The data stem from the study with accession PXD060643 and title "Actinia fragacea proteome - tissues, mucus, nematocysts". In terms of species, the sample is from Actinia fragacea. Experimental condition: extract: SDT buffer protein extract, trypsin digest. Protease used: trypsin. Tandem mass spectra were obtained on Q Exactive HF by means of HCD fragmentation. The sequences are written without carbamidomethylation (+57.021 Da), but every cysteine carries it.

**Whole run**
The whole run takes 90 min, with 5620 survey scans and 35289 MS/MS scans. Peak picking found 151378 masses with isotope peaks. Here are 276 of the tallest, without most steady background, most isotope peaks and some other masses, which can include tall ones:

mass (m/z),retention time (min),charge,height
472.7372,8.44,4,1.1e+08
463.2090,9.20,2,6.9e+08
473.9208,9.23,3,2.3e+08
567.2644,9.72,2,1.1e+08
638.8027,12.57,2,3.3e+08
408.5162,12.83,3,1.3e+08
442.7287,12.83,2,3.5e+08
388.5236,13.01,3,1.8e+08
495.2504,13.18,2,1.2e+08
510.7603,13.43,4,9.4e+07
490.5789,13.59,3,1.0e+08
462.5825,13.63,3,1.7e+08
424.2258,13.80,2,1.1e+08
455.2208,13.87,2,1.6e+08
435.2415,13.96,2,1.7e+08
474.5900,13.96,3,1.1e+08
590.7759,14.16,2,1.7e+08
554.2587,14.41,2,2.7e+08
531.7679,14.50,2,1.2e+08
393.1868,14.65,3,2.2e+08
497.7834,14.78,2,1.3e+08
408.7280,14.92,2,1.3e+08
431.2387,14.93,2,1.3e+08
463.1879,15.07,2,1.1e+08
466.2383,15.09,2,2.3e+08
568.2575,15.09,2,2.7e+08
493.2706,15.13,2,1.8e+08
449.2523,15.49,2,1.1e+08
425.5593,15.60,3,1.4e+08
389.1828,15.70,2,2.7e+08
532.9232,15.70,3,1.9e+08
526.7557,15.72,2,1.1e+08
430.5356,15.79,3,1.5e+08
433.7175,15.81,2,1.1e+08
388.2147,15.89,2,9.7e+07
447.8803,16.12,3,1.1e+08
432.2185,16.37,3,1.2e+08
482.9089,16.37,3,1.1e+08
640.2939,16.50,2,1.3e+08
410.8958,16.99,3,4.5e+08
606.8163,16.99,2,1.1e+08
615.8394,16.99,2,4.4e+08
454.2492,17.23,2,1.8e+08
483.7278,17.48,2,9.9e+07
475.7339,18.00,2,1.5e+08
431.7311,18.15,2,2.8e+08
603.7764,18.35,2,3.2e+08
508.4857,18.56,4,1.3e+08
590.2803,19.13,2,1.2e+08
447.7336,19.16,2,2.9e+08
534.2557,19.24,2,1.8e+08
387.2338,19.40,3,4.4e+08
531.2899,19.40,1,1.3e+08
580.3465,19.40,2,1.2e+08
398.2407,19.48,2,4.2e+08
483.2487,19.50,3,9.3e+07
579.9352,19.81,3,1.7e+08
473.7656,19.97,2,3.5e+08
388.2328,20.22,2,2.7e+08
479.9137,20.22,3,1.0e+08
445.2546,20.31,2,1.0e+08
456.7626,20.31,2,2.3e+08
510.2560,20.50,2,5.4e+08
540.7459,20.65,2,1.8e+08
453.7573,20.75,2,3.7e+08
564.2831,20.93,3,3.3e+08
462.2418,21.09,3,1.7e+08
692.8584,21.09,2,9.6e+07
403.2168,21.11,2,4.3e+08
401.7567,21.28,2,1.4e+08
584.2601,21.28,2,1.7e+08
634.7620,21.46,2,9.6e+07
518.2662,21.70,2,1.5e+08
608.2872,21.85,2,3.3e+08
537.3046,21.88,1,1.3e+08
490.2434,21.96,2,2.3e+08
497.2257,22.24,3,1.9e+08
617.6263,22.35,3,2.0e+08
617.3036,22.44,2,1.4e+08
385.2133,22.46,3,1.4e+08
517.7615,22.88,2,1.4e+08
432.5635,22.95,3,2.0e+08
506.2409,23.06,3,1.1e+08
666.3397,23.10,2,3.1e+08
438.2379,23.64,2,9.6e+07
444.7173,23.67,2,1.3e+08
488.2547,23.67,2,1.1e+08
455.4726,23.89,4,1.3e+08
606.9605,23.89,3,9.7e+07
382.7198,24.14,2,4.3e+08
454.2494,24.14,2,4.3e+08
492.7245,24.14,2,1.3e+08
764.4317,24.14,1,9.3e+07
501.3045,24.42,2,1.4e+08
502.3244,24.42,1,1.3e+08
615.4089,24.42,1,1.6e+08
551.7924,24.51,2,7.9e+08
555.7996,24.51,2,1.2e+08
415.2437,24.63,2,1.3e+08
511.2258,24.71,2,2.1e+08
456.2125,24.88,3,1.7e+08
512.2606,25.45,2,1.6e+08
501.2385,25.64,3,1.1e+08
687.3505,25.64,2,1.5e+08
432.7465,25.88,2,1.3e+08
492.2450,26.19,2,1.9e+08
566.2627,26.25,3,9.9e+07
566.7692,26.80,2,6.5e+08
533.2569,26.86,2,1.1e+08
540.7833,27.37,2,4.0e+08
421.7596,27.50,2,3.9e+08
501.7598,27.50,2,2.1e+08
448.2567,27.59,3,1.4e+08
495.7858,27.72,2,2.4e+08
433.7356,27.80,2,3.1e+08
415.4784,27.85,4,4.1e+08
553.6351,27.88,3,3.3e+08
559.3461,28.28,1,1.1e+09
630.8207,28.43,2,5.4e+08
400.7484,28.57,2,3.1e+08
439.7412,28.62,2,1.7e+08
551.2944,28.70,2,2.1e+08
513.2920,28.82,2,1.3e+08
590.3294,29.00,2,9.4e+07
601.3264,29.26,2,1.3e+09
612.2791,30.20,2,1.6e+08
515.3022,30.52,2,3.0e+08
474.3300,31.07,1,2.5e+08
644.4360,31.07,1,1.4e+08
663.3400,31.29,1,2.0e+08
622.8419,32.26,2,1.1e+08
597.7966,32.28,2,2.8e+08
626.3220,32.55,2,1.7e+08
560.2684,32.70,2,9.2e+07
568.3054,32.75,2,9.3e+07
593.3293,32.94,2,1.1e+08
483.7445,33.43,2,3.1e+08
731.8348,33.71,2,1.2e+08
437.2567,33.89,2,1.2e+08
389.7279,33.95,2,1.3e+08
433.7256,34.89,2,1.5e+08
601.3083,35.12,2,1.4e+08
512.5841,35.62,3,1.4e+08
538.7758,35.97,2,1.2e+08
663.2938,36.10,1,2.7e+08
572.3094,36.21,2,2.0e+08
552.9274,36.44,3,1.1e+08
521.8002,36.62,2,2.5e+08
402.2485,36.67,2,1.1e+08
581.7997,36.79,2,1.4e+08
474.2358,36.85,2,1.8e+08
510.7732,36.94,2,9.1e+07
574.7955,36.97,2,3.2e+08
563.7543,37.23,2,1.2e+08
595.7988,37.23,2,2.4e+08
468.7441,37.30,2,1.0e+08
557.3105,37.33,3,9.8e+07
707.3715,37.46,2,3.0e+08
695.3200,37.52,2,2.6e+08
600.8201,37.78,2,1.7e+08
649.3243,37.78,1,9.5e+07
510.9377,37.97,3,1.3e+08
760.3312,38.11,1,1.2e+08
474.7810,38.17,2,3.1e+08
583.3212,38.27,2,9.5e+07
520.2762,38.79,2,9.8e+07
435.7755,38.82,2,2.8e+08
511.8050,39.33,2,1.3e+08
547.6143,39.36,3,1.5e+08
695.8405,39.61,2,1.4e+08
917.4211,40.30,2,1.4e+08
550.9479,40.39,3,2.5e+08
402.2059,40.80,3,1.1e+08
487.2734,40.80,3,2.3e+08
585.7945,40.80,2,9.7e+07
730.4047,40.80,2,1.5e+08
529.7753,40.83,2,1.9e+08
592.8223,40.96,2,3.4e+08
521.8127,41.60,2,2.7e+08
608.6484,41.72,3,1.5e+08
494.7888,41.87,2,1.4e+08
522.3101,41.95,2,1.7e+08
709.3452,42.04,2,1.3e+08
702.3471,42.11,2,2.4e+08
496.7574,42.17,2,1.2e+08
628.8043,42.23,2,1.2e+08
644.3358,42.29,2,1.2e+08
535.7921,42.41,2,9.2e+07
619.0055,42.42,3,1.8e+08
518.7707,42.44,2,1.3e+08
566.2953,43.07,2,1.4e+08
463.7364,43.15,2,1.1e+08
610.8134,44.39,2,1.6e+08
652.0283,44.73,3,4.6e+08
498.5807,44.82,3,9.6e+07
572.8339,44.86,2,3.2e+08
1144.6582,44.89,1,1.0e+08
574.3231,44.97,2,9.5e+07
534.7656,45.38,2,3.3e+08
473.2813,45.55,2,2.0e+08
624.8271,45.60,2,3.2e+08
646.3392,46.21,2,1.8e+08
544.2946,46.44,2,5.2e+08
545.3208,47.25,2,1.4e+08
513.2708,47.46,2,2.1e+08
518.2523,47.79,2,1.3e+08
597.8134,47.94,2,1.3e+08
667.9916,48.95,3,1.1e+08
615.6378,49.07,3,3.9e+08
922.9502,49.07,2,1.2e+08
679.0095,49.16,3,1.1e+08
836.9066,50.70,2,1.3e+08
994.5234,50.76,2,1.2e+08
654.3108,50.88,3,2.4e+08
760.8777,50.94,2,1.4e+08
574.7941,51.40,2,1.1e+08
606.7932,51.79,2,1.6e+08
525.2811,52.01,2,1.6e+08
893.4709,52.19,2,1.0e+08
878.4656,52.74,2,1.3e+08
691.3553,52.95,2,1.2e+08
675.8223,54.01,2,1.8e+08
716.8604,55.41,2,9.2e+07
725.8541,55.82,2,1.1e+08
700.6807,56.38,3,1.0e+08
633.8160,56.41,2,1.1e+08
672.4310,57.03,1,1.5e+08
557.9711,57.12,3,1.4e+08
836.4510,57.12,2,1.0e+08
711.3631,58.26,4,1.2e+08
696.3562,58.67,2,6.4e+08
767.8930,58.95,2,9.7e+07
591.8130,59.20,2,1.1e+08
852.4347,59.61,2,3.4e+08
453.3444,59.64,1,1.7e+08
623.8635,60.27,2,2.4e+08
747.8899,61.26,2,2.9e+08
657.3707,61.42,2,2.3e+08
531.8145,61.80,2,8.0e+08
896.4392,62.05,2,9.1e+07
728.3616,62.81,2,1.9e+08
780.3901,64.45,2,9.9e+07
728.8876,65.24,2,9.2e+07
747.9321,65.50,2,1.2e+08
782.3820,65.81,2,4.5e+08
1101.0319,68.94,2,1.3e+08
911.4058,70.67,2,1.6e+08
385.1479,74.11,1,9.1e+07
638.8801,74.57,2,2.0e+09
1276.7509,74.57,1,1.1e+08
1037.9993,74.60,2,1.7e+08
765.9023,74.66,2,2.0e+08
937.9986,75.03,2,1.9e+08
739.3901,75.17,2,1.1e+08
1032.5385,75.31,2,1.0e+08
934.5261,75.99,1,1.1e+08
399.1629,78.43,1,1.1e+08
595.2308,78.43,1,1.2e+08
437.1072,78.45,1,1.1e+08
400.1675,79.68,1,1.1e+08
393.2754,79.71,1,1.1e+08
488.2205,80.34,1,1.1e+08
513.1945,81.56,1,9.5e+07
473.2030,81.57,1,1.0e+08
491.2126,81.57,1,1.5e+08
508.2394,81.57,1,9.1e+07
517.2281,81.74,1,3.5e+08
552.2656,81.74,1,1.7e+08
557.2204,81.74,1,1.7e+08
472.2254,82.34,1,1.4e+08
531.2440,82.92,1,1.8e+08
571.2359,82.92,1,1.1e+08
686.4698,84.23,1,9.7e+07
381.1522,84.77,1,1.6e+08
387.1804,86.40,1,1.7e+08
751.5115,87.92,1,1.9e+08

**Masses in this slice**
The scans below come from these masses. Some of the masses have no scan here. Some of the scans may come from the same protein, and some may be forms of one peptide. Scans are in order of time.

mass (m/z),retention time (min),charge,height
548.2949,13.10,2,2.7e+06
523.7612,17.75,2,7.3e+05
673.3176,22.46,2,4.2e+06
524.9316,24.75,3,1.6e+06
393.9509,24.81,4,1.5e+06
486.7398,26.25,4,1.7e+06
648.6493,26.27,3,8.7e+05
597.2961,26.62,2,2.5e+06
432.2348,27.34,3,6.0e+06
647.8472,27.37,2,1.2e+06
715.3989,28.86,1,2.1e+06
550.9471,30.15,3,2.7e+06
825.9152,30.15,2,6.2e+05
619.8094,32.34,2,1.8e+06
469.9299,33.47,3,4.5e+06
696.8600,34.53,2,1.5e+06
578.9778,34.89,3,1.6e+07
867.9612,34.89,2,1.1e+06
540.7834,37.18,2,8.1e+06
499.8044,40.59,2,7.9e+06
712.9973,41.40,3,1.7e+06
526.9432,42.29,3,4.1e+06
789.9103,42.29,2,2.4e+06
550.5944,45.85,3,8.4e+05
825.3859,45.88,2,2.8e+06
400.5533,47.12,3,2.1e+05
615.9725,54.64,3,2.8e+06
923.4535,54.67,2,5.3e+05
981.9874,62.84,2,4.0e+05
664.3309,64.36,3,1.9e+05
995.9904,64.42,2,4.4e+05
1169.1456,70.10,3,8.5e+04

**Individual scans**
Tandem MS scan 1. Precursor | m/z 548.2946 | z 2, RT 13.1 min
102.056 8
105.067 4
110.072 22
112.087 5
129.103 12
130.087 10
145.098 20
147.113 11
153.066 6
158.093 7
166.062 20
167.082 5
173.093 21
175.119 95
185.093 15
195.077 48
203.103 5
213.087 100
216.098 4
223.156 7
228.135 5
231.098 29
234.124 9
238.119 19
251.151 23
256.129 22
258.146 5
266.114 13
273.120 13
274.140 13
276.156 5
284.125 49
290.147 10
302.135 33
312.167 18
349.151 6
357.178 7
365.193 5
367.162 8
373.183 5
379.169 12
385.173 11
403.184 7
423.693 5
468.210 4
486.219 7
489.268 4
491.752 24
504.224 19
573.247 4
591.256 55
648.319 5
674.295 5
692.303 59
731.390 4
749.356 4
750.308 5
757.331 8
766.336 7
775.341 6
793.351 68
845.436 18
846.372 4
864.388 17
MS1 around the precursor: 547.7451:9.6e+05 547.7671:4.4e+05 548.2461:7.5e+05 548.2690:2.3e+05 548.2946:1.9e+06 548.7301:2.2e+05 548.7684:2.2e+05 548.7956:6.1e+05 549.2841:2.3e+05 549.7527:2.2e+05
Top candidate: IHNLENVEK
Posterior probability: 0.90
Not ruled out: nothing close
Ion assignments: 147.113 y1; 276.156 y2; 489.268 y4; 731.390 y6; 845.436 y7; 491.752 y8++; 251.151 b2; 365.193 b3; 129.103 y1-H2O; 130.087 y1-NH3; 258.146 y2-H2O; 223.156 a2; 102.056 imm E; 110.072 imm H

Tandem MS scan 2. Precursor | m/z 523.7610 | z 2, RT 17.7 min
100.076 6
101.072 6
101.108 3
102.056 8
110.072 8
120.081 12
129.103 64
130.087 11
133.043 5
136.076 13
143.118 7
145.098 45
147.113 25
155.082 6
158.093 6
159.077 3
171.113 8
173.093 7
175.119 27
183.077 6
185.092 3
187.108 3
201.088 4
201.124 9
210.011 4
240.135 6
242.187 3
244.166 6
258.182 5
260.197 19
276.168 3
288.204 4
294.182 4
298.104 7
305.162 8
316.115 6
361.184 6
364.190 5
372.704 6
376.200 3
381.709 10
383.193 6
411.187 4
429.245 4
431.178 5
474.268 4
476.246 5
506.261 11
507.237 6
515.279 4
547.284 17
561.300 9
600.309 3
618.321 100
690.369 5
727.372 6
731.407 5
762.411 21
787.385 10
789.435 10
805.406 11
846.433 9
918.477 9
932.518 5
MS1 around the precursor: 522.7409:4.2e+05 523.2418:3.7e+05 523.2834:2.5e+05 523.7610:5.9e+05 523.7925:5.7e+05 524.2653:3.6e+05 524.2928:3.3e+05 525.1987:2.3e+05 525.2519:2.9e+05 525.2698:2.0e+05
Top candidate: EADIAATAER
Posterior probability: 0.99
Not ruled out: nothing close
Ion assignments: 175.119 y1; 476.246 y4; 547.284 y5; 618.321 y6; 731.407 y7; 846.433 y8; 201.088 b2; 316.115 b3; 158.093 y1-NH3; 600.309 y6-H2O; 183.077 b2-H2O; 298.104 b3-H2O; 411.187 b4-H2O; 102.056 a1; 173.093 a2

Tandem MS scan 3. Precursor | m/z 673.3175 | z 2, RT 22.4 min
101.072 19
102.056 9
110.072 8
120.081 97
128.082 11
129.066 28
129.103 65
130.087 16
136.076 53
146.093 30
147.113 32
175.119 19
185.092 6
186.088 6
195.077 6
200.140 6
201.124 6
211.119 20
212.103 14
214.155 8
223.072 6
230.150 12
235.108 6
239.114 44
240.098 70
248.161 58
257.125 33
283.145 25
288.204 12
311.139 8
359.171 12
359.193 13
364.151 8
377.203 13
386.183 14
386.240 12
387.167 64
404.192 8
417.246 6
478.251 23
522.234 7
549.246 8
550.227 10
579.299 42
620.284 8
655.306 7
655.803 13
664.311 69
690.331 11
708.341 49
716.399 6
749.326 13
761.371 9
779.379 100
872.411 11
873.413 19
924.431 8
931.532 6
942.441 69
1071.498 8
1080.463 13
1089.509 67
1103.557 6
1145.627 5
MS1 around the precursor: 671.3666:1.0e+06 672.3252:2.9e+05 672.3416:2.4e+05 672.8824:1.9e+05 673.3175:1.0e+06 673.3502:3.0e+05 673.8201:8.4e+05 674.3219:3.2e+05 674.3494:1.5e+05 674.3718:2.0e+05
Top candidate: QQFYAETTETK
Posterior probability: 0.99
Not ruled out: nothing close
Ion assignments: 147.113 y1; 248.161 y2; 377.203 y3; 478.251 y4; 579.299 y5; 708.341 y6; 779.379 y7; 942.441 y8; 1089.509 y9; 257.125 b2; 404.192 b3; 129.103 y1-H2O; 130.087 y1-NH3; 230.150 y2-H2O; 359.193 y3-H2O; 690.331 y6-H2O; 761.371 y7-H2O; 924.431 y8-H2O; 1071.498 y9-H2O; 239.114 b2-H2O; 240.098 b2-NH3; 386.183 b3-H2O; 387.167 b3-NH3; 549.246 b4-H2O; 550.227 b4-NH3; 620.284 b5-H2O; 749.326 b6-H2O; 1080.463 b9-H2O; 101.072 a1; 664.311 prec-H2O++; 235.108 internal-YA; 283.145 internal-FY-CO; 311.139 internal-FY; 364.151 internal-YAE; 102.056 imm E; 120.081 imm F; 136.076 imm Y

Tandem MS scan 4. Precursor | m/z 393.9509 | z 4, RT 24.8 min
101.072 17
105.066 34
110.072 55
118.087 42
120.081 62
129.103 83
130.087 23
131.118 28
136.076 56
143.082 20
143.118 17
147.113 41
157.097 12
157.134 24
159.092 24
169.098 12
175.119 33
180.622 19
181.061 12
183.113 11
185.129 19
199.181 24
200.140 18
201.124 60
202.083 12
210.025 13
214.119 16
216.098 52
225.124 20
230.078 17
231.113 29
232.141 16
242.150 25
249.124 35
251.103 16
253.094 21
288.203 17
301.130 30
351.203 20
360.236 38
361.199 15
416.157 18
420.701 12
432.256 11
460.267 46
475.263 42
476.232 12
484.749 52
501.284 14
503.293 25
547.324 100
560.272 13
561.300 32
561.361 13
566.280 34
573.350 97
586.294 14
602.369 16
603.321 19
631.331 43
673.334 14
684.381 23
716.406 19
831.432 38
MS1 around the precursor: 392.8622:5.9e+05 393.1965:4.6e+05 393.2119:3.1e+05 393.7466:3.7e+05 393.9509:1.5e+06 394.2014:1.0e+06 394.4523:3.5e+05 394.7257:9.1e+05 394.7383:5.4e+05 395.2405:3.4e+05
Top candidate: VNDLYHDLQDGRK
Posterior probability: 0.99
Not ruled out: nothing close
Ion assignments: 147.113 y1; 360.236 y3; 180.622 y3++; 475.263 y4; 159.092 y4+++; 603.321 y5; 716.406 y6; 831.432 y7; 484.749 y8++; 566.280 y9++; 214.119 b2; 476.232 b12+++; 129.103 y1-H2O; 130.087 y1-NH3; 586.294 y5-NH3; 416.157 internal-YHD; 101.072 imm Q; 110.072 imm H; 136.076 imm Y

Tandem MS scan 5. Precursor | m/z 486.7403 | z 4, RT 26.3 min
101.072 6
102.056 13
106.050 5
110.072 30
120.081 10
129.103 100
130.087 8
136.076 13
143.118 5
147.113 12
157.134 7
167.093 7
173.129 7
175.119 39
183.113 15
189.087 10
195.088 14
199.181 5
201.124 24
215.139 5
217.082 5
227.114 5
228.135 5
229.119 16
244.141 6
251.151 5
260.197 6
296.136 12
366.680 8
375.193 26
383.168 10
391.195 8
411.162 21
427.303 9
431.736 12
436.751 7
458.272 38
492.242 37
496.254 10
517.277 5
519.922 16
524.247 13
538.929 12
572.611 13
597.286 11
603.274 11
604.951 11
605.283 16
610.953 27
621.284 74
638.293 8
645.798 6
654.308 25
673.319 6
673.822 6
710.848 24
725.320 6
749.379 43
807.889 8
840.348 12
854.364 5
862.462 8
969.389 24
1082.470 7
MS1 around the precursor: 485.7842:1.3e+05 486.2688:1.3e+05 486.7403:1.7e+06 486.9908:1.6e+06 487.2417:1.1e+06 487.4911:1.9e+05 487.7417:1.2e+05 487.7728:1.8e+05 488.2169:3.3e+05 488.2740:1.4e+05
Top candidate: IDTGHINSDEIKETTDR
Posterior probability: 0.99
Not ruled out: nothing close
Ion assignments: 175.119 y1; 391.195 y3; 492.242 y4; 621.284 y5; 749.379 y6; 375.193 y6++; 862.462 y7; 431.736 y7++; 496.254 y8++; 597.286 y10++; 654.308 y11++; 710.848 y12++; 519.922 y13+++; 807.889 y14++; 538.929 y14+++; 572.611 y15+++; 610.953 y16+++; 229.119 b2; 524.247 b5; 1082.470 b10; 603.274 y5-H2O; 366.680 y6-NH3++; 645.798 y11-NH3++; 201.124 a2; 167.093 internal-GH-CO; 189.087 internal-DT-CO; 195.088 internal-GH; 217.082 internal-DT; 228.135 internal-IN; 251.151 internal-HI; 296.136 internal-TGH; 411.162 internal-DTGH; 102.056 imm E; 110.072 imm H

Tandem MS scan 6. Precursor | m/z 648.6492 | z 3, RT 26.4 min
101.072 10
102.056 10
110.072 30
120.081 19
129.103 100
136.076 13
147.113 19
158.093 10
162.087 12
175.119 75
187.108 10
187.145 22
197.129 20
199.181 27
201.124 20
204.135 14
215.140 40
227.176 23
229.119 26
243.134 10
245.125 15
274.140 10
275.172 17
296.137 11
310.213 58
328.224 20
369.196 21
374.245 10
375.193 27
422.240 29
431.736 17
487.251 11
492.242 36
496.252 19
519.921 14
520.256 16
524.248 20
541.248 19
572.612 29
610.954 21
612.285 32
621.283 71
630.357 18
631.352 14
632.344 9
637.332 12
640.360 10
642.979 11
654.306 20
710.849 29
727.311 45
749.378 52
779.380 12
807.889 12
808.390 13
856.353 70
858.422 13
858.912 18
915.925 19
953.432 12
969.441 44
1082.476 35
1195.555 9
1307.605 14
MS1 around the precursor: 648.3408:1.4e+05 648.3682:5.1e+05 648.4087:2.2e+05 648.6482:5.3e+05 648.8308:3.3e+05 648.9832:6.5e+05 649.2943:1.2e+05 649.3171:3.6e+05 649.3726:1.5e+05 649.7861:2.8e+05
Same neutral mass as scan 5, in a different charge state and at about the same time. Recurring here: scan 5's y6++, y7++, y8++, y11++, y12++, y14++, y15+++ and y16+++.
Top candidate: IDTGHINSDEIKETTDR
Posterior probability: 0.99
Not ruled out: nothing close
Ion assignments: 175.119 y1; 492.242 y4; 621.283 y5; 749.378 y6; 375.193 y6++; 431.736 y7++; 496.252 y8++; 1307.605 y11; 654.306 y11++; 710.849 y12++; 779.380 y13++; 807.889 y14++; 858.422 y15++; 572.612 y15+++; 915.925 y16++; 610.954 y16+++; 229.119 b2; 524.248 b5; 637.332 b6; 953.432 b9; 1082.476 b10; 1195.555 b11; 158.093 y1-NH3; 487.251 y8-H2O++; 201.124 a2; 642.979 prec-NH3+++; 215.140 internal-EI-CO; 243.134 internal-EI; 296.137 internal-TGH; 102.056 imm E; 110.072 imm H; 808.390 y14++ iso1

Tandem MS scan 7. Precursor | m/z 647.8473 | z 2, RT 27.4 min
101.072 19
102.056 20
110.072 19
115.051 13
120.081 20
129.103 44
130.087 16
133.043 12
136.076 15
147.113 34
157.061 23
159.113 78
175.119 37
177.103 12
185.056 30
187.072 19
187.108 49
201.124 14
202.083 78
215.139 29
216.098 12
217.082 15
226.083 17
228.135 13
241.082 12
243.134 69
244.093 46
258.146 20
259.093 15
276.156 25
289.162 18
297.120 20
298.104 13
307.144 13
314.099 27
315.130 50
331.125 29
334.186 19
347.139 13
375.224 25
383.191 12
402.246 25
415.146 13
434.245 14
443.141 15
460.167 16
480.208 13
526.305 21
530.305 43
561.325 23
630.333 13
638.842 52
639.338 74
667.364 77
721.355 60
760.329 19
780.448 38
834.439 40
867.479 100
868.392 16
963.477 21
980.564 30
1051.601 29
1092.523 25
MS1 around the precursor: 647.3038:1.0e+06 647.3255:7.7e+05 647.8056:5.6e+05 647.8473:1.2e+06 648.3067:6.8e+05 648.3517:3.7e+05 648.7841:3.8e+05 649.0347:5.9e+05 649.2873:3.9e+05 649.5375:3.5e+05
Top candidate: QDALSLHQLNR
Posterior probability: 0.99
Not ruled out: nothing close
Ion assignments: 175.119 y1; 289.162 y2; 402.246 y3; 530.305 y4; 667.364 y5; 334.186 y5++; 780.448 y6; 867.479 y7; 434.245 y7++; 980.564 y8; 1051.601 y9; 526.305 y9++; 244.093 b2; 315.130 b3; 226.083 b2-H2O; 297.120 b3-H2O; 298.104 b3-NH3; 101.072 a1; 216.098 a2; 638.842 prec-H2O++; 639.338 prec-NH3++; 187.072 internal-DA; 201.124 internal-LS; 228.135 internal-LN; 110.072 imm H

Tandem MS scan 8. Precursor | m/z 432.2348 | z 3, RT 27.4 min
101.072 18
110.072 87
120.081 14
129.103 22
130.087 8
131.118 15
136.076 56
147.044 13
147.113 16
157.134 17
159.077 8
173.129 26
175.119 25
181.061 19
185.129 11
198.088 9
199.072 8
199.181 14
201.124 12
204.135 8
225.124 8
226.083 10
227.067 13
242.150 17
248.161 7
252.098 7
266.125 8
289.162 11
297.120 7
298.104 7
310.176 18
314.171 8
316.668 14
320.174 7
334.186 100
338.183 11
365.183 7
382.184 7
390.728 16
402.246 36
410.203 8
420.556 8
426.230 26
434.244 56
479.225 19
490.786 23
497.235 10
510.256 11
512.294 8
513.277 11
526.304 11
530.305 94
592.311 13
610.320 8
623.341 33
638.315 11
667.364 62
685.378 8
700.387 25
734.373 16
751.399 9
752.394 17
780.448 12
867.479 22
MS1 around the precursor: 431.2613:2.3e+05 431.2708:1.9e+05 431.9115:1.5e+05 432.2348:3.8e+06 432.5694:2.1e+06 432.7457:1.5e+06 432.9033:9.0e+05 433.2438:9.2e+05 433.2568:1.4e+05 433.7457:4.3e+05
Same neutral mass as scan 7, in a different charge state and at about the same time. Recurring here: that scan's y3, y4, y5, y5++, y6, y7, y7++ and y9++.
Top candidate: QDALSLHQLNR
Posterior probability: 0.99
Not ruled out: nothing close
Ion assignments: 175.119 y1; 289.162 y2; 402.246 y3; 530.305 y4; 667.364 y5; 334.186 y5++; 780.448 y6; 390.728 y6++; 867.479 y7; 434.244 y7++; 490.786 y8++; 526.304 y9++; 512.294 y4-H2O; 513.277 y4-NH3; 226.083 b2-H2O; 227.067 b2-NH3; 297.120 b3-H2O; 298.104 b3-NH3; 410.203 b4-H2O; 497.235 b5-H2O; 610.320 b6-H2O; 101.072 a1; 426.230 prec-H2O+++; 157.134 internal-AL-CO; 173.129 internal-LS-CO; 185.129 internal-AL; 201.124 internal-LS; 242.150 internal-QL; 266.125 internal-HQ; 320.174 internal-SLH-H2O; 338.183 internal-SLH; 110.072 imm H

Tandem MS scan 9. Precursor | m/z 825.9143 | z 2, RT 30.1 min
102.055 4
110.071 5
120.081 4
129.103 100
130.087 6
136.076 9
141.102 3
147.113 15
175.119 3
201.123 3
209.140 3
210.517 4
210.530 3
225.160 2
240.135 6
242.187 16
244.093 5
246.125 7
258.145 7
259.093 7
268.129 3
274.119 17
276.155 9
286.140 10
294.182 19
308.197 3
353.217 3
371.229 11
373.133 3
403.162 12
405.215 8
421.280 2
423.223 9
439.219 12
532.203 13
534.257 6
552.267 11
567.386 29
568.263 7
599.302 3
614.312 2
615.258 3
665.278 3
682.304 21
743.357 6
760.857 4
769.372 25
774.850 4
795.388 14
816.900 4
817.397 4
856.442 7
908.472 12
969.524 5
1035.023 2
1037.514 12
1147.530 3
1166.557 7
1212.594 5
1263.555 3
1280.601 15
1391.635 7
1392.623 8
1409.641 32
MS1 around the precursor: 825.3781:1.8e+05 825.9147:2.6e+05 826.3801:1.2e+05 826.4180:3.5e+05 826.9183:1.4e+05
Top candidate: IKENEELINEYEK
Posterior probability: 0.99
Not ruled out: nothing close
Ion assignments: 147.113 y1; 276.155 y2; 439.219 y3; 568.263 y4; 682.304 y5; 795.388 y6; 908.472 y7; 1037.514 y8; 1166.557 y9; 1280.601 y10; 1409.641 y11; 769.372 y12++; 242.187 b2; 371.229 b3; 614.312 b5; 743.357 b6; 856.442 b7; 969.524 b8; 129.103 y1-H2O; 130.087 y1-NH3; 258.145 y2-H2O; 665.278 y5-NH3; 1391.635 y11-H2O; 1392.623 y11-NH3; 760.857 y12-NH3++; 225.160 b2-NH3; 353.217 b3-H2O; 817.397 prec-NH3++; 244.093 internal-EN; 259.093 internal-EE; 373.133 internal-ENE; 102.055 imm E; 136.076 imm Y

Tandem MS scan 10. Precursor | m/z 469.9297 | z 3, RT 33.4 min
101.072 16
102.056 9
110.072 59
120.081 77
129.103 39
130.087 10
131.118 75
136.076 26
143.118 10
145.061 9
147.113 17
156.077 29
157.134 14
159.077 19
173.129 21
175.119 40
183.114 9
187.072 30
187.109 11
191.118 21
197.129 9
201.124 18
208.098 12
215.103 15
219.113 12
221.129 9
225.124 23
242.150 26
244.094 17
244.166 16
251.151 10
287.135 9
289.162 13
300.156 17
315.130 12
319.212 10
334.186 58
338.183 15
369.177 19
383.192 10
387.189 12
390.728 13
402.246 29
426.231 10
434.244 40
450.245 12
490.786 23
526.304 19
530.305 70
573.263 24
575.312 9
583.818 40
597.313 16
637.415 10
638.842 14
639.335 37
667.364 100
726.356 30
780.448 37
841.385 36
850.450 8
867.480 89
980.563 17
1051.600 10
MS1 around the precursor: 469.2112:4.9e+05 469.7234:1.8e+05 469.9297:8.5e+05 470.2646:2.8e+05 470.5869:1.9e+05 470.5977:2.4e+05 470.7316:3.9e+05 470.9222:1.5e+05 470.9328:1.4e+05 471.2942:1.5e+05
Against scan 8, this peptide measures about 113.08 Da heavier. Recurring here: scan 8's y5, y5++, y6, y6++, y7, y7++, y8++ and y9++.
Top candidate: LQDALSLHQLNR
Posterior probability: 0.99
Not ruled out: nothing close
Ion assignments: 175.119 y1; 289.162 y2; 402.246 y3; 530.305 y4; 667.364 y5; 334.186 y5++; 780.448 y6; 390.728 y6++; 867.480 y7; 434.244 y7++; 980.563 y8; 490.786 y8++; 1051.600 y9; 526.304 y9++; 583.818 y10++; 242.150 b2; 850.450 y7-NH3; 638.842 y11-H2O++; 639.335 y11-NH3++; 225.124 b2-NH3; 159.077 internal-DA-CO; 173.129 internal-LS-CO; 183.114 internal-LS-H2O; 187.072 internal-DA; 201.124 internal-LS; 244.094 internal-QD; 251.151 internal-LH; 300.156 internal-DAL; 315.130 internal-QDA; 338.183 internal-SLH; 387.189 internal-DALS; 101.072 imm Q; 110.072 imm H

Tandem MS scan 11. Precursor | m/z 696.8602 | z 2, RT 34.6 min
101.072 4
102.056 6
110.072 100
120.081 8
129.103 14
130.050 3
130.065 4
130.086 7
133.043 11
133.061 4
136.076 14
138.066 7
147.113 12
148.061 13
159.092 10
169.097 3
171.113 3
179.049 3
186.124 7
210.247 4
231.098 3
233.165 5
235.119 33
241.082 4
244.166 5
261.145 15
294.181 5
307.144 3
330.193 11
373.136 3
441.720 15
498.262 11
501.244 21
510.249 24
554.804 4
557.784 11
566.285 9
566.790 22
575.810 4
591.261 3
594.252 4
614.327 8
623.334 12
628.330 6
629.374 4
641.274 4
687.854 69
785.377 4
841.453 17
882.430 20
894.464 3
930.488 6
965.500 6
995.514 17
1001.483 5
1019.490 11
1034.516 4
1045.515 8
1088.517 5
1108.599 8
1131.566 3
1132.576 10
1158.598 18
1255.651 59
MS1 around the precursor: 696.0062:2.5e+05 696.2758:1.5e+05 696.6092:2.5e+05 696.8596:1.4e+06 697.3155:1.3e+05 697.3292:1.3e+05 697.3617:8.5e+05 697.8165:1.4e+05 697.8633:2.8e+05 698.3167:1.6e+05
Top candidate: HPLDRPSTDLLE
Posterior probability: 0.99
Not ruled out: nothing close
Ion assignments: 148.061 y1; 261.145 y2; 930.488 y8; 1045.515 y9; 1158.598 y10; 1255.651 y11; 628.330 y11++; 235.119 b2; 1019.490 b9; 510.249 b9++; 1132.576 b10; 566.790 b10++; 623.334 b11++; 130.050 y1-H2O; 330.193 b3-H2O; 1001.483 b9-H2O; 501.244 b9-H2O++; 557.784 b10-H2O++; 614.327 b11-H2O++; 687.854 prec-H2O++; 102.056 imm E; 110.072 imm H

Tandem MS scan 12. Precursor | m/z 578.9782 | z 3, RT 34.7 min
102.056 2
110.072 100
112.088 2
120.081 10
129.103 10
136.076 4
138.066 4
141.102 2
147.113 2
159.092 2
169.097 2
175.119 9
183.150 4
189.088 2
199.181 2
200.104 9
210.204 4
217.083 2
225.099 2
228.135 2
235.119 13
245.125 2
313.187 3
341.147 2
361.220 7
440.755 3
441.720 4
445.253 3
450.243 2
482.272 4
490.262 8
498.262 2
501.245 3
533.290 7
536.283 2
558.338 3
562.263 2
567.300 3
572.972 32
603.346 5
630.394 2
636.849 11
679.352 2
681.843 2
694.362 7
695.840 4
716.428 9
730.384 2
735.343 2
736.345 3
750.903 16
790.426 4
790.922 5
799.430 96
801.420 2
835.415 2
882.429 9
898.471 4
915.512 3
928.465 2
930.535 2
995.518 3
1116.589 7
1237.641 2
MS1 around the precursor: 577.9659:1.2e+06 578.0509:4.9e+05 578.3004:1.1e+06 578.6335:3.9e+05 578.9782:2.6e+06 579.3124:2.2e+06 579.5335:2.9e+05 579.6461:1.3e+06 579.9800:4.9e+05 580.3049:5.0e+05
Relative to scan 11, this peptide measures about 342.21 Da heavier. Recurring here: that scan's b2. Shifted by that mass, divided by the ion's charge: that scan's y1 to 490.262 (y4 here), y2 to 603.346 (y5 here), y11++ to 799.430 (y14++ here).
Top candidate: HPLDRPSTDLLEVSR
Posterior probability: 0.99
Not ruled out: nothing close
Ion assignments: 175.119 y1; 361.220 y3; 490.262 y4; 603.346 y5; 716.428 y6; 1116.589 y10; 636.849 y11++; 694.362 y12++; 750.903 y13++; 799.430 y14++; 533.290 y14+++; 235.119 b2; 245.125 y2-NH3; 790.426 y14-H2O++; 790.922 y14-NH3++; 501.245 b9-H2O++; 572.972 prec-H2O+++; 189.088 internal-ST; 217.083 internal-TD; 482.272 internal-PLDR; 102.056 imm E; 110.072 imm H; 112.088 imm R-NH3

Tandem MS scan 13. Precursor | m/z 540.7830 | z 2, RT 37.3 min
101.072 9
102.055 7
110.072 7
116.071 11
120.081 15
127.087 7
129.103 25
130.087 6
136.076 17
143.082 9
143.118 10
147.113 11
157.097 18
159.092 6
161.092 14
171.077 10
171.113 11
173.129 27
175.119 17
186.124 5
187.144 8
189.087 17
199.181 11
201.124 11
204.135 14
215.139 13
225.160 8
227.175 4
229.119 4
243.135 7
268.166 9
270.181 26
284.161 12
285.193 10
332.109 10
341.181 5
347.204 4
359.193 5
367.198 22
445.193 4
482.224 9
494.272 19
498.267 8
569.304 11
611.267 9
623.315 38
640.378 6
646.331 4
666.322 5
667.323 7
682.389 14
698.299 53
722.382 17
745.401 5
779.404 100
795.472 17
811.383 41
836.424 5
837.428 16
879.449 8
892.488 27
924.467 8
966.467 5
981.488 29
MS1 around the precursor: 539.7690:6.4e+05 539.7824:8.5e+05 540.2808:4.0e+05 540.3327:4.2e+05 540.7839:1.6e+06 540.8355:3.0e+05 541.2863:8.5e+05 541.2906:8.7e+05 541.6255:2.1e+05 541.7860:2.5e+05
Top candidate: VGLLSEDYGK
Posterior probability: 0.99
Not ruled out: nothing close
Ion assignments: 147.113 y1; 204.135 y2; 367.198 y3; 482.224 y4; 611.267 y5; 698.299 y6; 811.383 y7; 924.467 y8; 981.488 y9; 157.097 b2; 270.181 b3; 130.087 y1-NH3; 186.124 y2-H2O; 129.103 a2; 332.109 internal-SED; 445.193 internal-LSED; 102.055 imm E; 136.076 imm Y

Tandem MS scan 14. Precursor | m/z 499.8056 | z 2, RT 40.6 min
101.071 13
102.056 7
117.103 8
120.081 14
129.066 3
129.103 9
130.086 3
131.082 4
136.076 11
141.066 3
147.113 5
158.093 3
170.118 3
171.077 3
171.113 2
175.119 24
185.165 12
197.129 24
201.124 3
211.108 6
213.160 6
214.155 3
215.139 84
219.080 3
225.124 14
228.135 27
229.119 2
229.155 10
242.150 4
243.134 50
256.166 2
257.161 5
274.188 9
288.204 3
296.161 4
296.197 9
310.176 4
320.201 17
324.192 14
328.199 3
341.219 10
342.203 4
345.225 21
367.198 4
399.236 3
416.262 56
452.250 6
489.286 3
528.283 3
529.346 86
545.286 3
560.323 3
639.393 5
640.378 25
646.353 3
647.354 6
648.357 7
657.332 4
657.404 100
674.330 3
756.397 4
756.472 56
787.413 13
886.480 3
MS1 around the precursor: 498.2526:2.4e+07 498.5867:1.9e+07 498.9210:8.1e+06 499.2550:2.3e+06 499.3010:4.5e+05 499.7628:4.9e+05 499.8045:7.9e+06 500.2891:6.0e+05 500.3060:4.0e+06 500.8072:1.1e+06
Top candidate: ELVQLAAVR
Posterior probability: 0.99
Not ruled out: nothing close
Ion assignments: 175.119 y1; 274.188 y2; 345.225 y3; 416.262 y4; 529.346 y5; 657.404 y6; 756.472 y7; 243.134 b2; 342.203 b3; 158.093 y1-NH3; 257.161 y2-NH3; 328.199 y3-NH3; 399.236 y4-NH3; 640.378 y6-NH3; 225.124 b2-H2O; 324.192 b3-H2O; 452.250 b4-H2O; 102.056 a1; 215.139 a2; 171.113 internal-AV; 185.165 internal-LV-CO; 213.160 internal-LV; 214.155 internal-QL-CO; 228.135 internal-VQ; 242.150 internal-QL; 256.166 internal-LAA; 341.219 internal-LVQ; 101.071 imm Q

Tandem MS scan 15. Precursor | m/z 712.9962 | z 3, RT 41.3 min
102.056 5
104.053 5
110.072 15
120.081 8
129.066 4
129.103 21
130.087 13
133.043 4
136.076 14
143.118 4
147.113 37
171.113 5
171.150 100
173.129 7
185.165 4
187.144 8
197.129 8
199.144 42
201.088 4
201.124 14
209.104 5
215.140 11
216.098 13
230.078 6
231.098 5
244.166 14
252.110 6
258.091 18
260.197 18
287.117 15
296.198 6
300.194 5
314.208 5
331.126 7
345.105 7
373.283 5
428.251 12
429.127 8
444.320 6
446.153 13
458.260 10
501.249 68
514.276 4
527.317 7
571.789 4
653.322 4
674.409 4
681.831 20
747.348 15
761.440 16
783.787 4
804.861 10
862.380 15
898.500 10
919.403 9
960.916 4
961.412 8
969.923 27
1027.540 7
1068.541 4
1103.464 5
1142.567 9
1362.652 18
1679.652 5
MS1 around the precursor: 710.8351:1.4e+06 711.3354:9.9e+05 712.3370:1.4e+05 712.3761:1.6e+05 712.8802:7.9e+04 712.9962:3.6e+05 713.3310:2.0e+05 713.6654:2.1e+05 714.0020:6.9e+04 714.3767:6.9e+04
Top candidate: VVTNDDMGYDEHSTEALIK
Posterior probability: 0.99
Not ruled out: nothing close
Ion assignments: 147.113 y1; 260.197 y2; 373.283 y3; 187.144 y3++; 444.320 y4; 674.409 y6; 761.440 y7; 898.500 y8; 1027.540 y9; 514.276 y9++; 1142.567 y10; 571.789 y10++; 653.322 y11++; 1362.652 y12; 681.831 y12++; 747.348 y13++; 804.861 y14++; 862.380 y15++; 919.403 y16++; 969.923 y17++; 199.144 b2; 300.194 b3; 129.103 y1-H2O; 130.087 y1-NH3; 960.916 y17-H2O++; 961.412 y17-NH3++; 171.150 a2; 173.129 internal-VT-CO; 201.088 internal-EA; 201.124 internal-VT; 216.098 internal-TN; 230.078 internal-ND; 231.098 internal-TE; 331.126 internal-TND; 345.105 internal-NDD; 446.153 internal-TNDD; 102.056 imm E; 104.053 imm M; 110.072 imm H; 136.076 imm Y

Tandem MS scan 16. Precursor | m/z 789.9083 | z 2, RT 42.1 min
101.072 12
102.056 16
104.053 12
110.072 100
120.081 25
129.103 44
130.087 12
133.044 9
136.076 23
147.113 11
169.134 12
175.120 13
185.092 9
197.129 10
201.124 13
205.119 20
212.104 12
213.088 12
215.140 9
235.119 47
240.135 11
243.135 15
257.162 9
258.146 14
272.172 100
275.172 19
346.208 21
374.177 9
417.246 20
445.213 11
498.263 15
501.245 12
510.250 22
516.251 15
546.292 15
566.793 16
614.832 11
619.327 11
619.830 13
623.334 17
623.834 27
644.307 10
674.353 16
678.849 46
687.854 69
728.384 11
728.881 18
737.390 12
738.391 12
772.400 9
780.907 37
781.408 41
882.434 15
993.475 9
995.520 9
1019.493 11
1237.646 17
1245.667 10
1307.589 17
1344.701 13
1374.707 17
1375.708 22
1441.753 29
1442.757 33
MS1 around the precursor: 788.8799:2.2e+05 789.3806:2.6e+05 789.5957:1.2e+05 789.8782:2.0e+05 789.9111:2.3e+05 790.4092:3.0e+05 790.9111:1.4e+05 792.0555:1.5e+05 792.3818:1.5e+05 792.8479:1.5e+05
Compared with scan 11, the neutral mass is about 186.10 Da heavier. Shared peaks include that scan's b2, b9, b9++, b10++ and b11++. Moved by the same mass: scan 11's y10 to 1344.701 (y12 here), y11 to 1441.753 (y13 here).
Top candidate: HPLDRPSTDLLEVS
Posterior probability: 0.99
Not ruled out: nothing close
Ion assignments: 205.119 y2; 1344.701 y12; 1441.753 y13; 235.119 b2; 619.327 b5; 1019.493 b9; 510.250 b9++; 566.793 b10++; 1245.667 b11; 623.334 b11++; 1374.707 b12; 687.854 b12++; 737.390 b13++; 501.245 b9-H2O++; 678.849 b12-H2O++; 728.384 b13-H2O++; 728.881 b13-NH3++; 780.907 prec-H2O++; 185.092 internal-PS; 215.140 internal-LE-CO; 243.135 internal-LE; 102.056 imm E; 110.072 imm H; 623.834 b11++ iso1; 781.408 prec-H2O++ iso1; 1375.708 b12 iso1; 1442.757 y13 iso1

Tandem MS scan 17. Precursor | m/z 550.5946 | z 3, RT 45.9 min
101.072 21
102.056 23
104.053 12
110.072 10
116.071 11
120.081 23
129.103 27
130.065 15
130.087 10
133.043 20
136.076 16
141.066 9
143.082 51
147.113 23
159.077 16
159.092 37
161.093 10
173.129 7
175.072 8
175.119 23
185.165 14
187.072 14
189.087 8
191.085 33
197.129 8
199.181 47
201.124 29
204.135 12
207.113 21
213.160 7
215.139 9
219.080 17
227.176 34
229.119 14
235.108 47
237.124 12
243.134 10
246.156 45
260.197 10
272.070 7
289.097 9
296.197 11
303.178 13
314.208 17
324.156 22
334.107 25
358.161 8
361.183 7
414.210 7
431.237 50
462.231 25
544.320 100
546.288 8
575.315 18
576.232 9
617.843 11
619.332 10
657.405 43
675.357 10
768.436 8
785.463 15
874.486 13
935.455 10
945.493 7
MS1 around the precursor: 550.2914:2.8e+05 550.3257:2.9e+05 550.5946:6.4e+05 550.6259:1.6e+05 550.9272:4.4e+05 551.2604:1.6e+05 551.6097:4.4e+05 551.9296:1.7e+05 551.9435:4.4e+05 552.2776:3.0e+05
Top candidate: SMDLEECQIIQQR
Posterior probability: 0.99
Not ruled out: nothing close
Ion assignments: 175.119 y1; 303.178 y2; 431.237 y3; 544.320 y4; 657.405 y5; 785.463 y6; 945.493 y7; 219.080 b2; 334.107 b3; 576.232 b5; 414.210 y3-NH3; 768.436 y6-NH3; 191.085 a2; 358.161 internal-DLE; 101.072 imm Q; 102.056 imm E; 104.053 imm M; 133.043 imm C(cam)

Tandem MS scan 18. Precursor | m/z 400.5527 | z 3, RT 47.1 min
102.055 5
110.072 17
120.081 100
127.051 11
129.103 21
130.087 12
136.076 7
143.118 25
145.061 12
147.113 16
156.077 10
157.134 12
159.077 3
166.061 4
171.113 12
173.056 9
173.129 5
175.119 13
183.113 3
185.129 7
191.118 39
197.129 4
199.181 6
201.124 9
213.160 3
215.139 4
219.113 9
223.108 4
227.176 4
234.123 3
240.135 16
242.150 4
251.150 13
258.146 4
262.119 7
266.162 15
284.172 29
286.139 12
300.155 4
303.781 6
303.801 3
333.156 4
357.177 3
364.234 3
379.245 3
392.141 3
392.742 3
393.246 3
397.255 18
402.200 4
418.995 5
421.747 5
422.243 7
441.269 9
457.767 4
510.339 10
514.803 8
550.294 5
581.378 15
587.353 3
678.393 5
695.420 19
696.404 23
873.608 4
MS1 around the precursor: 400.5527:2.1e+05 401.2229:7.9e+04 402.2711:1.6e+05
Top candidate: DGLAFN(+0.98)AIIHK
Posterior probability: 0.95
Not ruled out: nothing close
Ion assignments: 147.113 y1; 284.172 y2; 397.255 y3; 510.339 y4; 581.378 y5; 696.404 y6; 422.243 y7++; 173.056 b2; 286.139 b3; 357.177 b4; 129.103 y1-H2O; 130.087 y1-NH3; 266.162 y2-H2O; 379.245 y3-H2O; 145.061 a2; 258.146 a3; 143.118 internal-GL-CO; 157.134 internal-LA-CO; 171.113 internal-GL; 185.129 internal-LA; 191.118 internal-AF-CO; 199.181 internal-II-CO; 219.113 internal-AF; 227.176 internal-II; 242.150 internal-GLA; 251.150 internal-IH; 300.155 internal-N(+0.98)AI; 364.234 internal-IIH; 110.072 imm H; 120.081 imm F

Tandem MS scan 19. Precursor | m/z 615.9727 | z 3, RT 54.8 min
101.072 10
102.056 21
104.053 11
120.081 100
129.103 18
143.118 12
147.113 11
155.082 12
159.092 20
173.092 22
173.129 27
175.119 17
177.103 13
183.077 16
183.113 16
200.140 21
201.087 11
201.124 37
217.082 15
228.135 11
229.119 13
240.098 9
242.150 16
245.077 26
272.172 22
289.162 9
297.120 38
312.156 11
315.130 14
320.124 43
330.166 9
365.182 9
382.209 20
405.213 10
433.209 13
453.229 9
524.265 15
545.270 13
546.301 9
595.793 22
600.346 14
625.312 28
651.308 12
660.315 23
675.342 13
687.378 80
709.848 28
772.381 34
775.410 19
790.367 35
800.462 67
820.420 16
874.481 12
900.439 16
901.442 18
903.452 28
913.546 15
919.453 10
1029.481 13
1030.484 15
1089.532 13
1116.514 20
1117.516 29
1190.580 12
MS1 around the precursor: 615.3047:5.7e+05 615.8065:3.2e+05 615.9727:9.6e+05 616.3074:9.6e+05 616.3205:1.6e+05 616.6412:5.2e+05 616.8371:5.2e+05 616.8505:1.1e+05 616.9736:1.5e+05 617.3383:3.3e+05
Top candidate: EANIVETWIDEKENR
Posterior probability: 0.99
Not ruled out: nothing close
Ion assignments: 175.119 y1; 289.162 y2; 546.301 y4; 675.342 y5; 790.367 y6; 903.452 y7; 1089.532 y8; 545.270 y8++; 1190.580 y9; 595.793 y9++; 660.315 y10++; 709.848 y11++; 201.087 b2; 315.130 b3; 651.308 y10-H2O++; 183.077 b2-H2O; 297.120 b3-H2O; 102.056 a1; 173.092 a2; 312.156 internal-VET-H2O; 330.166 internal-VET; 159.092 imm W

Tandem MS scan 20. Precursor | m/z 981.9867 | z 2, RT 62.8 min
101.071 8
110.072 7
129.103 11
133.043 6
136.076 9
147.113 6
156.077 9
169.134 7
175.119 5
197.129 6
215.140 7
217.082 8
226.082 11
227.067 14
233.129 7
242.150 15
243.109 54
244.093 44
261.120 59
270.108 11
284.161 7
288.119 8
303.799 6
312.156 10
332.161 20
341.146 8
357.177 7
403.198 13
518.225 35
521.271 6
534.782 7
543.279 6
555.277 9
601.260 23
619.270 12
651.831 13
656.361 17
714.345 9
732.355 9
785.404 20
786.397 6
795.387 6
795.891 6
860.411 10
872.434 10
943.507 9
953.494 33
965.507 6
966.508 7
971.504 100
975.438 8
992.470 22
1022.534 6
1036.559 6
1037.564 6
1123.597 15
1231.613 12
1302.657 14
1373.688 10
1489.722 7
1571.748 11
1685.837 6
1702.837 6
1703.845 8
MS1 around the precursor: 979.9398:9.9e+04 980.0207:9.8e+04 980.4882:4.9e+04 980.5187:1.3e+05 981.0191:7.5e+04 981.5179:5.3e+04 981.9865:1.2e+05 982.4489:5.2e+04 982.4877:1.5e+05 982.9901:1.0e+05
Top candidate: KGEDLLESVPYAADTIQN
Posterior probability: 0.99
Not ruled out: nothing close
Ion assignments: 261.120 y2; 732.355 y7; 992.470 y9; 543.279 b5; 656.361 b6; 785.404 b7; 872.434 b8; 971.504 b9; 534.782 b10++; 1231.613 b11; 1302.657 b12; 651.831 b12++; 1373.688 b13; 795.387 b15++; 1702.837 b16; 243.109 y2-H2O; 244.093 y2-NH3; 357.177 y3-NH3; 714.345 y7-H2O; 975.438 y9-NH3; 953.494 b9-H2O; 1571.748 b15-H2O; 1685.837 b16-NH3; 943.507 a9; 169.134 internal-VP-CO; 197.129 internal-VP; 215.140 internal-TI; 217.082 internal-ES; 242.150 internal-IQ; 270.108 internal-ADT-H2O; 284.161 internal-SVP; 288.119 internal-ADT; 332.161 internal-PYA; 403.198 internal-PYAA; 518.225 internal-PYAAD; 619.270 internal-PYAADT; 101.071 imm Q; 136.076 imm Y; 795.891 b15++ iso1; 1703.845 b16 iso1

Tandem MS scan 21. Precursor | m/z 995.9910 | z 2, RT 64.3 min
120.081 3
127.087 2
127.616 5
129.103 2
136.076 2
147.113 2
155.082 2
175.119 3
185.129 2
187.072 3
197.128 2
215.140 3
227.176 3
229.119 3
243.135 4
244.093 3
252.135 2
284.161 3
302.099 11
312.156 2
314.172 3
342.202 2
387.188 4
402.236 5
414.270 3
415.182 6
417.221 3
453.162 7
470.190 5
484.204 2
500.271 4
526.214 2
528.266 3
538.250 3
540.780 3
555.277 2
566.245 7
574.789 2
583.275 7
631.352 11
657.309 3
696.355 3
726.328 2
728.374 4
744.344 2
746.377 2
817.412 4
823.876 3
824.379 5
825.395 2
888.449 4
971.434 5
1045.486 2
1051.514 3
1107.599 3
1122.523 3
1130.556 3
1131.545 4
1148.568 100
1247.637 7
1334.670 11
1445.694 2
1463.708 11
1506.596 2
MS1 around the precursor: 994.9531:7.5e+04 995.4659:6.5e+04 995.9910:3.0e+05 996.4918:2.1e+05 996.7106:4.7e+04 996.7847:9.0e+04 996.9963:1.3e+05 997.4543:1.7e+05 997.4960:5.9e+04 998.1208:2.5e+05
Top candidate: GEDLLESVPYAADTIQNR
Posterior probability: 0.99
Not ruled out: nothing close
Ion assignments: 175.119 y1; 417.221 y3; 631.352 y5; 746.377 y6; 817.412 y7; 888.449 y8; 1051.514 y9; 1148.568 y10; 574.789 y10++; 1247.637 y11; 1334.670 y12; 1463.708 y13; 187.072 b2; 302.099 b3; 415.182 b4; 528.266 b5; 657.309 b6; 744.344 b7; 728.374 y6-H2O; 1130.556 y10-H2O; 1131.545 y10-NH3; 1445.694 y13-H2O; 726.328 b7-H2O; 825.395 b8-H2O; 387.188 a4; 500.271 a5; 197.128 internal-VP; 215.140 internal-TI; 227.176 internal-LL; 229.119 internal-DL; 243.135 internal-LE; 284.161 internal-SVP; 342.202 internal-DLL; 136.076 imm Y

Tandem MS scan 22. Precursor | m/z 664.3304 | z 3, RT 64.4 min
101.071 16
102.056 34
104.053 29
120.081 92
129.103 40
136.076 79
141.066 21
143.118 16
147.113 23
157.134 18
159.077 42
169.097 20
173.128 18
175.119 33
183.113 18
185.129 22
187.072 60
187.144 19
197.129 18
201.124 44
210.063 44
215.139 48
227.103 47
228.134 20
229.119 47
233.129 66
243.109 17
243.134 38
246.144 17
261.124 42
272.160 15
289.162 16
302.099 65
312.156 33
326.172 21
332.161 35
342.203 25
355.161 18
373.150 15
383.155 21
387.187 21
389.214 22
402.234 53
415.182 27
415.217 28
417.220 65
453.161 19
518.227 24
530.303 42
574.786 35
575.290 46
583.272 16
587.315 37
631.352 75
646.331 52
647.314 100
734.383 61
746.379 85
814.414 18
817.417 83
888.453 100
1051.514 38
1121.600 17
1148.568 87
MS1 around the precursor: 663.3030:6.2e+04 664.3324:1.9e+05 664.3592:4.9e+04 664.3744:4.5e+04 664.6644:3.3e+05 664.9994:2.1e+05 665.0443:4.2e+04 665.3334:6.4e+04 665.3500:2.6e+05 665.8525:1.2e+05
The same neutral mass as scan 21, in a different charge state and at about the same time. Recurring here: scan 21's y3, y5, y6, y7, y8, y9, y10 and y10++.
Top candidate: GEDLLESVPYAADTIQNR
Posterior probability: 0.99
Not ruled out: nothing close
Ion assignments: 175.119 y1; 289.162 y2; 417.220 y3; 530.303 y4; 631.352 y5; 746.379 y6; 817.417 y7; 888.453 y8; 1051.514 y9; 1148.568 y10; 574.786 y10++; 187.072 b2; 302.099 b3; 415.182 b4; 159.077 a2; 387.187 a4; 332.161 internal-PYA; 342.203 internal-DLL; 518.227 internal-PYAAD; 101.071 imm Q; 102.056 imm E; 136.076 imm Y; 575.290 y10++ iso1

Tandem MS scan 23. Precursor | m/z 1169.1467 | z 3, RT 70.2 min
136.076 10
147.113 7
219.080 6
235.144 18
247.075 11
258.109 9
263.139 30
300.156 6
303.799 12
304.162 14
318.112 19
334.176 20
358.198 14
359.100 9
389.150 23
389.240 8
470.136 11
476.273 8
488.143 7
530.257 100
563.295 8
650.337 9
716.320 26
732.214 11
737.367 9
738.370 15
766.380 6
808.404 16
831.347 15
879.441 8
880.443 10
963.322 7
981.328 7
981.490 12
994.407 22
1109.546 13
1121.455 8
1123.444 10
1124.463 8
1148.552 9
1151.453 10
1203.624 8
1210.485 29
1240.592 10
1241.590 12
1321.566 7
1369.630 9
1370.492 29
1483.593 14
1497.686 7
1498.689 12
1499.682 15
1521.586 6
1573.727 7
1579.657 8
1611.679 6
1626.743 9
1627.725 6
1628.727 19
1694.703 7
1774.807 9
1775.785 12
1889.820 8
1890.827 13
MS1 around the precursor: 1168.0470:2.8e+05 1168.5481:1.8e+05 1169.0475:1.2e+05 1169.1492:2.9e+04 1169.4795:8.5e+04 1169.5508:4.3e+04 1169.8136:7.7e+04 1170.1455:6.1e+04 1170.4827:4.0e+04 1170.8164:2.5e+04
Top candidate: DMAALDDKCTSLEEDAEQLCSEYDGEPEER
Posterior probability: 0.99
Not ruled out: nothing close
Ion assignments: 304.162 y2; 530.257 y4; 716.320 y6; 831.347 y7; 994.407 y8; 1123.444 y9; 1210.485 y10; 1370.492 y11; 1483.593 y12; 1611.679 y13; 247.075 b2; 318.112 b3; 389.150 b4; 1121.455 b10; 1321.566 b12; 1579.657 b14; 1694.703 b15; 219.080 a2; 258.109 internal-EQ; 300.156 internal-ALD; 136.076 imm Y

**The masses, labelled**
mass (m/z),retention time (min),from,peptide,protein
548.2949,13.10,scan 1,IHNLENVEK,Spectrin beta chain (A0A6P8HCV3)
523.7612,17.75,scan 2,EADIAATAER,Spectrin beta chain (A0A6P8HCV3)
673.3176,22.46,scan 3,QQFYAETTETK,Spectrin beta chain (A0A6P8HCV3)
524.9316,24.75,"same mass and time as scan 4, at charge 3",VNDLYHDLQDGRK,Spectrin beta chain (A0A6P8HCV3)
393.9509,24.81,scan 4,VNDLYHDLQDGRK,Spectrin beta chain (A0A6P8HCV3)
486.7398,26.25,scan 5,IDTGHINSDEIKETTDR,Spectrin beta chain (A0A6P8HCV3)
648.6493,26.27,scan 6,IDTGHINSDEIKETTDR,Spectrin beta chain (A0A6P8HCV3)
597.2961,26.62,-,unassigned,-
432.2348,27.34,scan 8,QDALSLHQLNR,Spectrin beta chain (A0A6P8HCV3)
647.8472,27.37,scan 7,QDALSLHQLNR,Spectrin beta chain (A0A6P8HCV3)
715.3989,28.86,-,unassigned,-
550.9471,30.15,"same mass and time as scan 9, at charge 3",IKENEELINEYEK,Spectrin beta chain (A0A6P8HCV3)
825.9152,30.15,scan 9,IKENEELINEYEK,Spectrin beta chain (A0A6P8HCV3)
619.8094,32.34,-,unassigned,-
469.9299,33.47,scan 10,LQDALSLHQLNR,Spectrin beta chain (A0A6P8HCV3)
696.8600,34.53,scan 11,HPLDRPSTDLLE,Spectrin beta chain (A0A6P8HCV3)
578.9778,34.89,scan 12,HPLDRPSTDLLEVSR,Spectrin beta chain (A0A6P8HCV3)
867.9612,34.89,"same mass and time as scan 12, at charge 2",HPLDRPSTDLLEVSR,Spectrin beta chain (A0A6P8HCV3)
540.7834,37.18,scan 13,VGLLSEDYGK,Spectrin beta chain (A0A6P8HCV3)
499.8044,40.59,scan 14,ELVQLAAVR,Spectrin beta chain (A0A6P8HCV3)
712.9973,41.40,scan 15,VVTNDDMGYDEHSTEALIK,Spectrin beta chain (A0A6P8HCV3)
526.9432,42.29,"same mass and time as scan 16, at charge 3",HPLDRPSTDLLEVS,Spectrin beta chain (A0A6P8HCV3)
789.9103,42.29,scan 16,HPLDRPSTDLLEVS,Spectrin beta chain (A0A6P8HCV3)
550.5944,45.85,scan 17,SMDLEECQIIQQR,Spectrin beta chain (A0A6P8HCV3)
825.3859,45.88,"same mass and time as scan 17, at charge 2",SMDLEECQIIQQR,Spectrin beta chain (A0A6P8HCV3)
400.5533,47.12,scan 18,DGLAFN(+0.98)AIIHK,Spectrin beta chain (A0A6P8HCV3)
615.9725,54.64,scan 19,EANIVETWIDEKENR,Spectrin beta chain (A0A6P8HCV3)
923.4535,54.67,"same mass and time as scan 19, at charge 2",EANIVETWIDEKENR,Spectrin beta chain (A0A6P8HCV3)
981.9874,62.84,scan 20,KGEDLLESVPYAADTIQN,Spectrin beta chain (A0A6P8HCV3)
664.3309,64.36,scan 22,GEDLLESVPYAADTIQNR,Spectrin beta chain (A0A6P8HCV3)
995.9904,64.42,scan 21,GEDLLESVPYAADTIQNR,Spectrin beta chain (A0A6P8HCV3)
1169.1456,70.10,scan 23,DMAALDDKCTSLEEDAEQLCSEYDGEPEER,Spectrin beta chain (A0A6P8HCV3)

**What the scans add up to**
- Scans 1, 2, 3, 4, 5, 6, 7, 8, 9, 10, 11, 12, 13, 14, 15, 16, 17, 18, 19, 20, 21, 22 and 23: 20 peptides of Spectrin beta chain (LOC116290061, A0A6P8HCV3, Actinia tenebrosa). These scans cover residues 9-23, 113-125, 148-156, 241-251, 334-346, 586-595, 611-620, 660-668, 738-756, 804-822, 883-909, 919-931, 957-973, 999-1009 and 1047-1076 of its 2363 residues.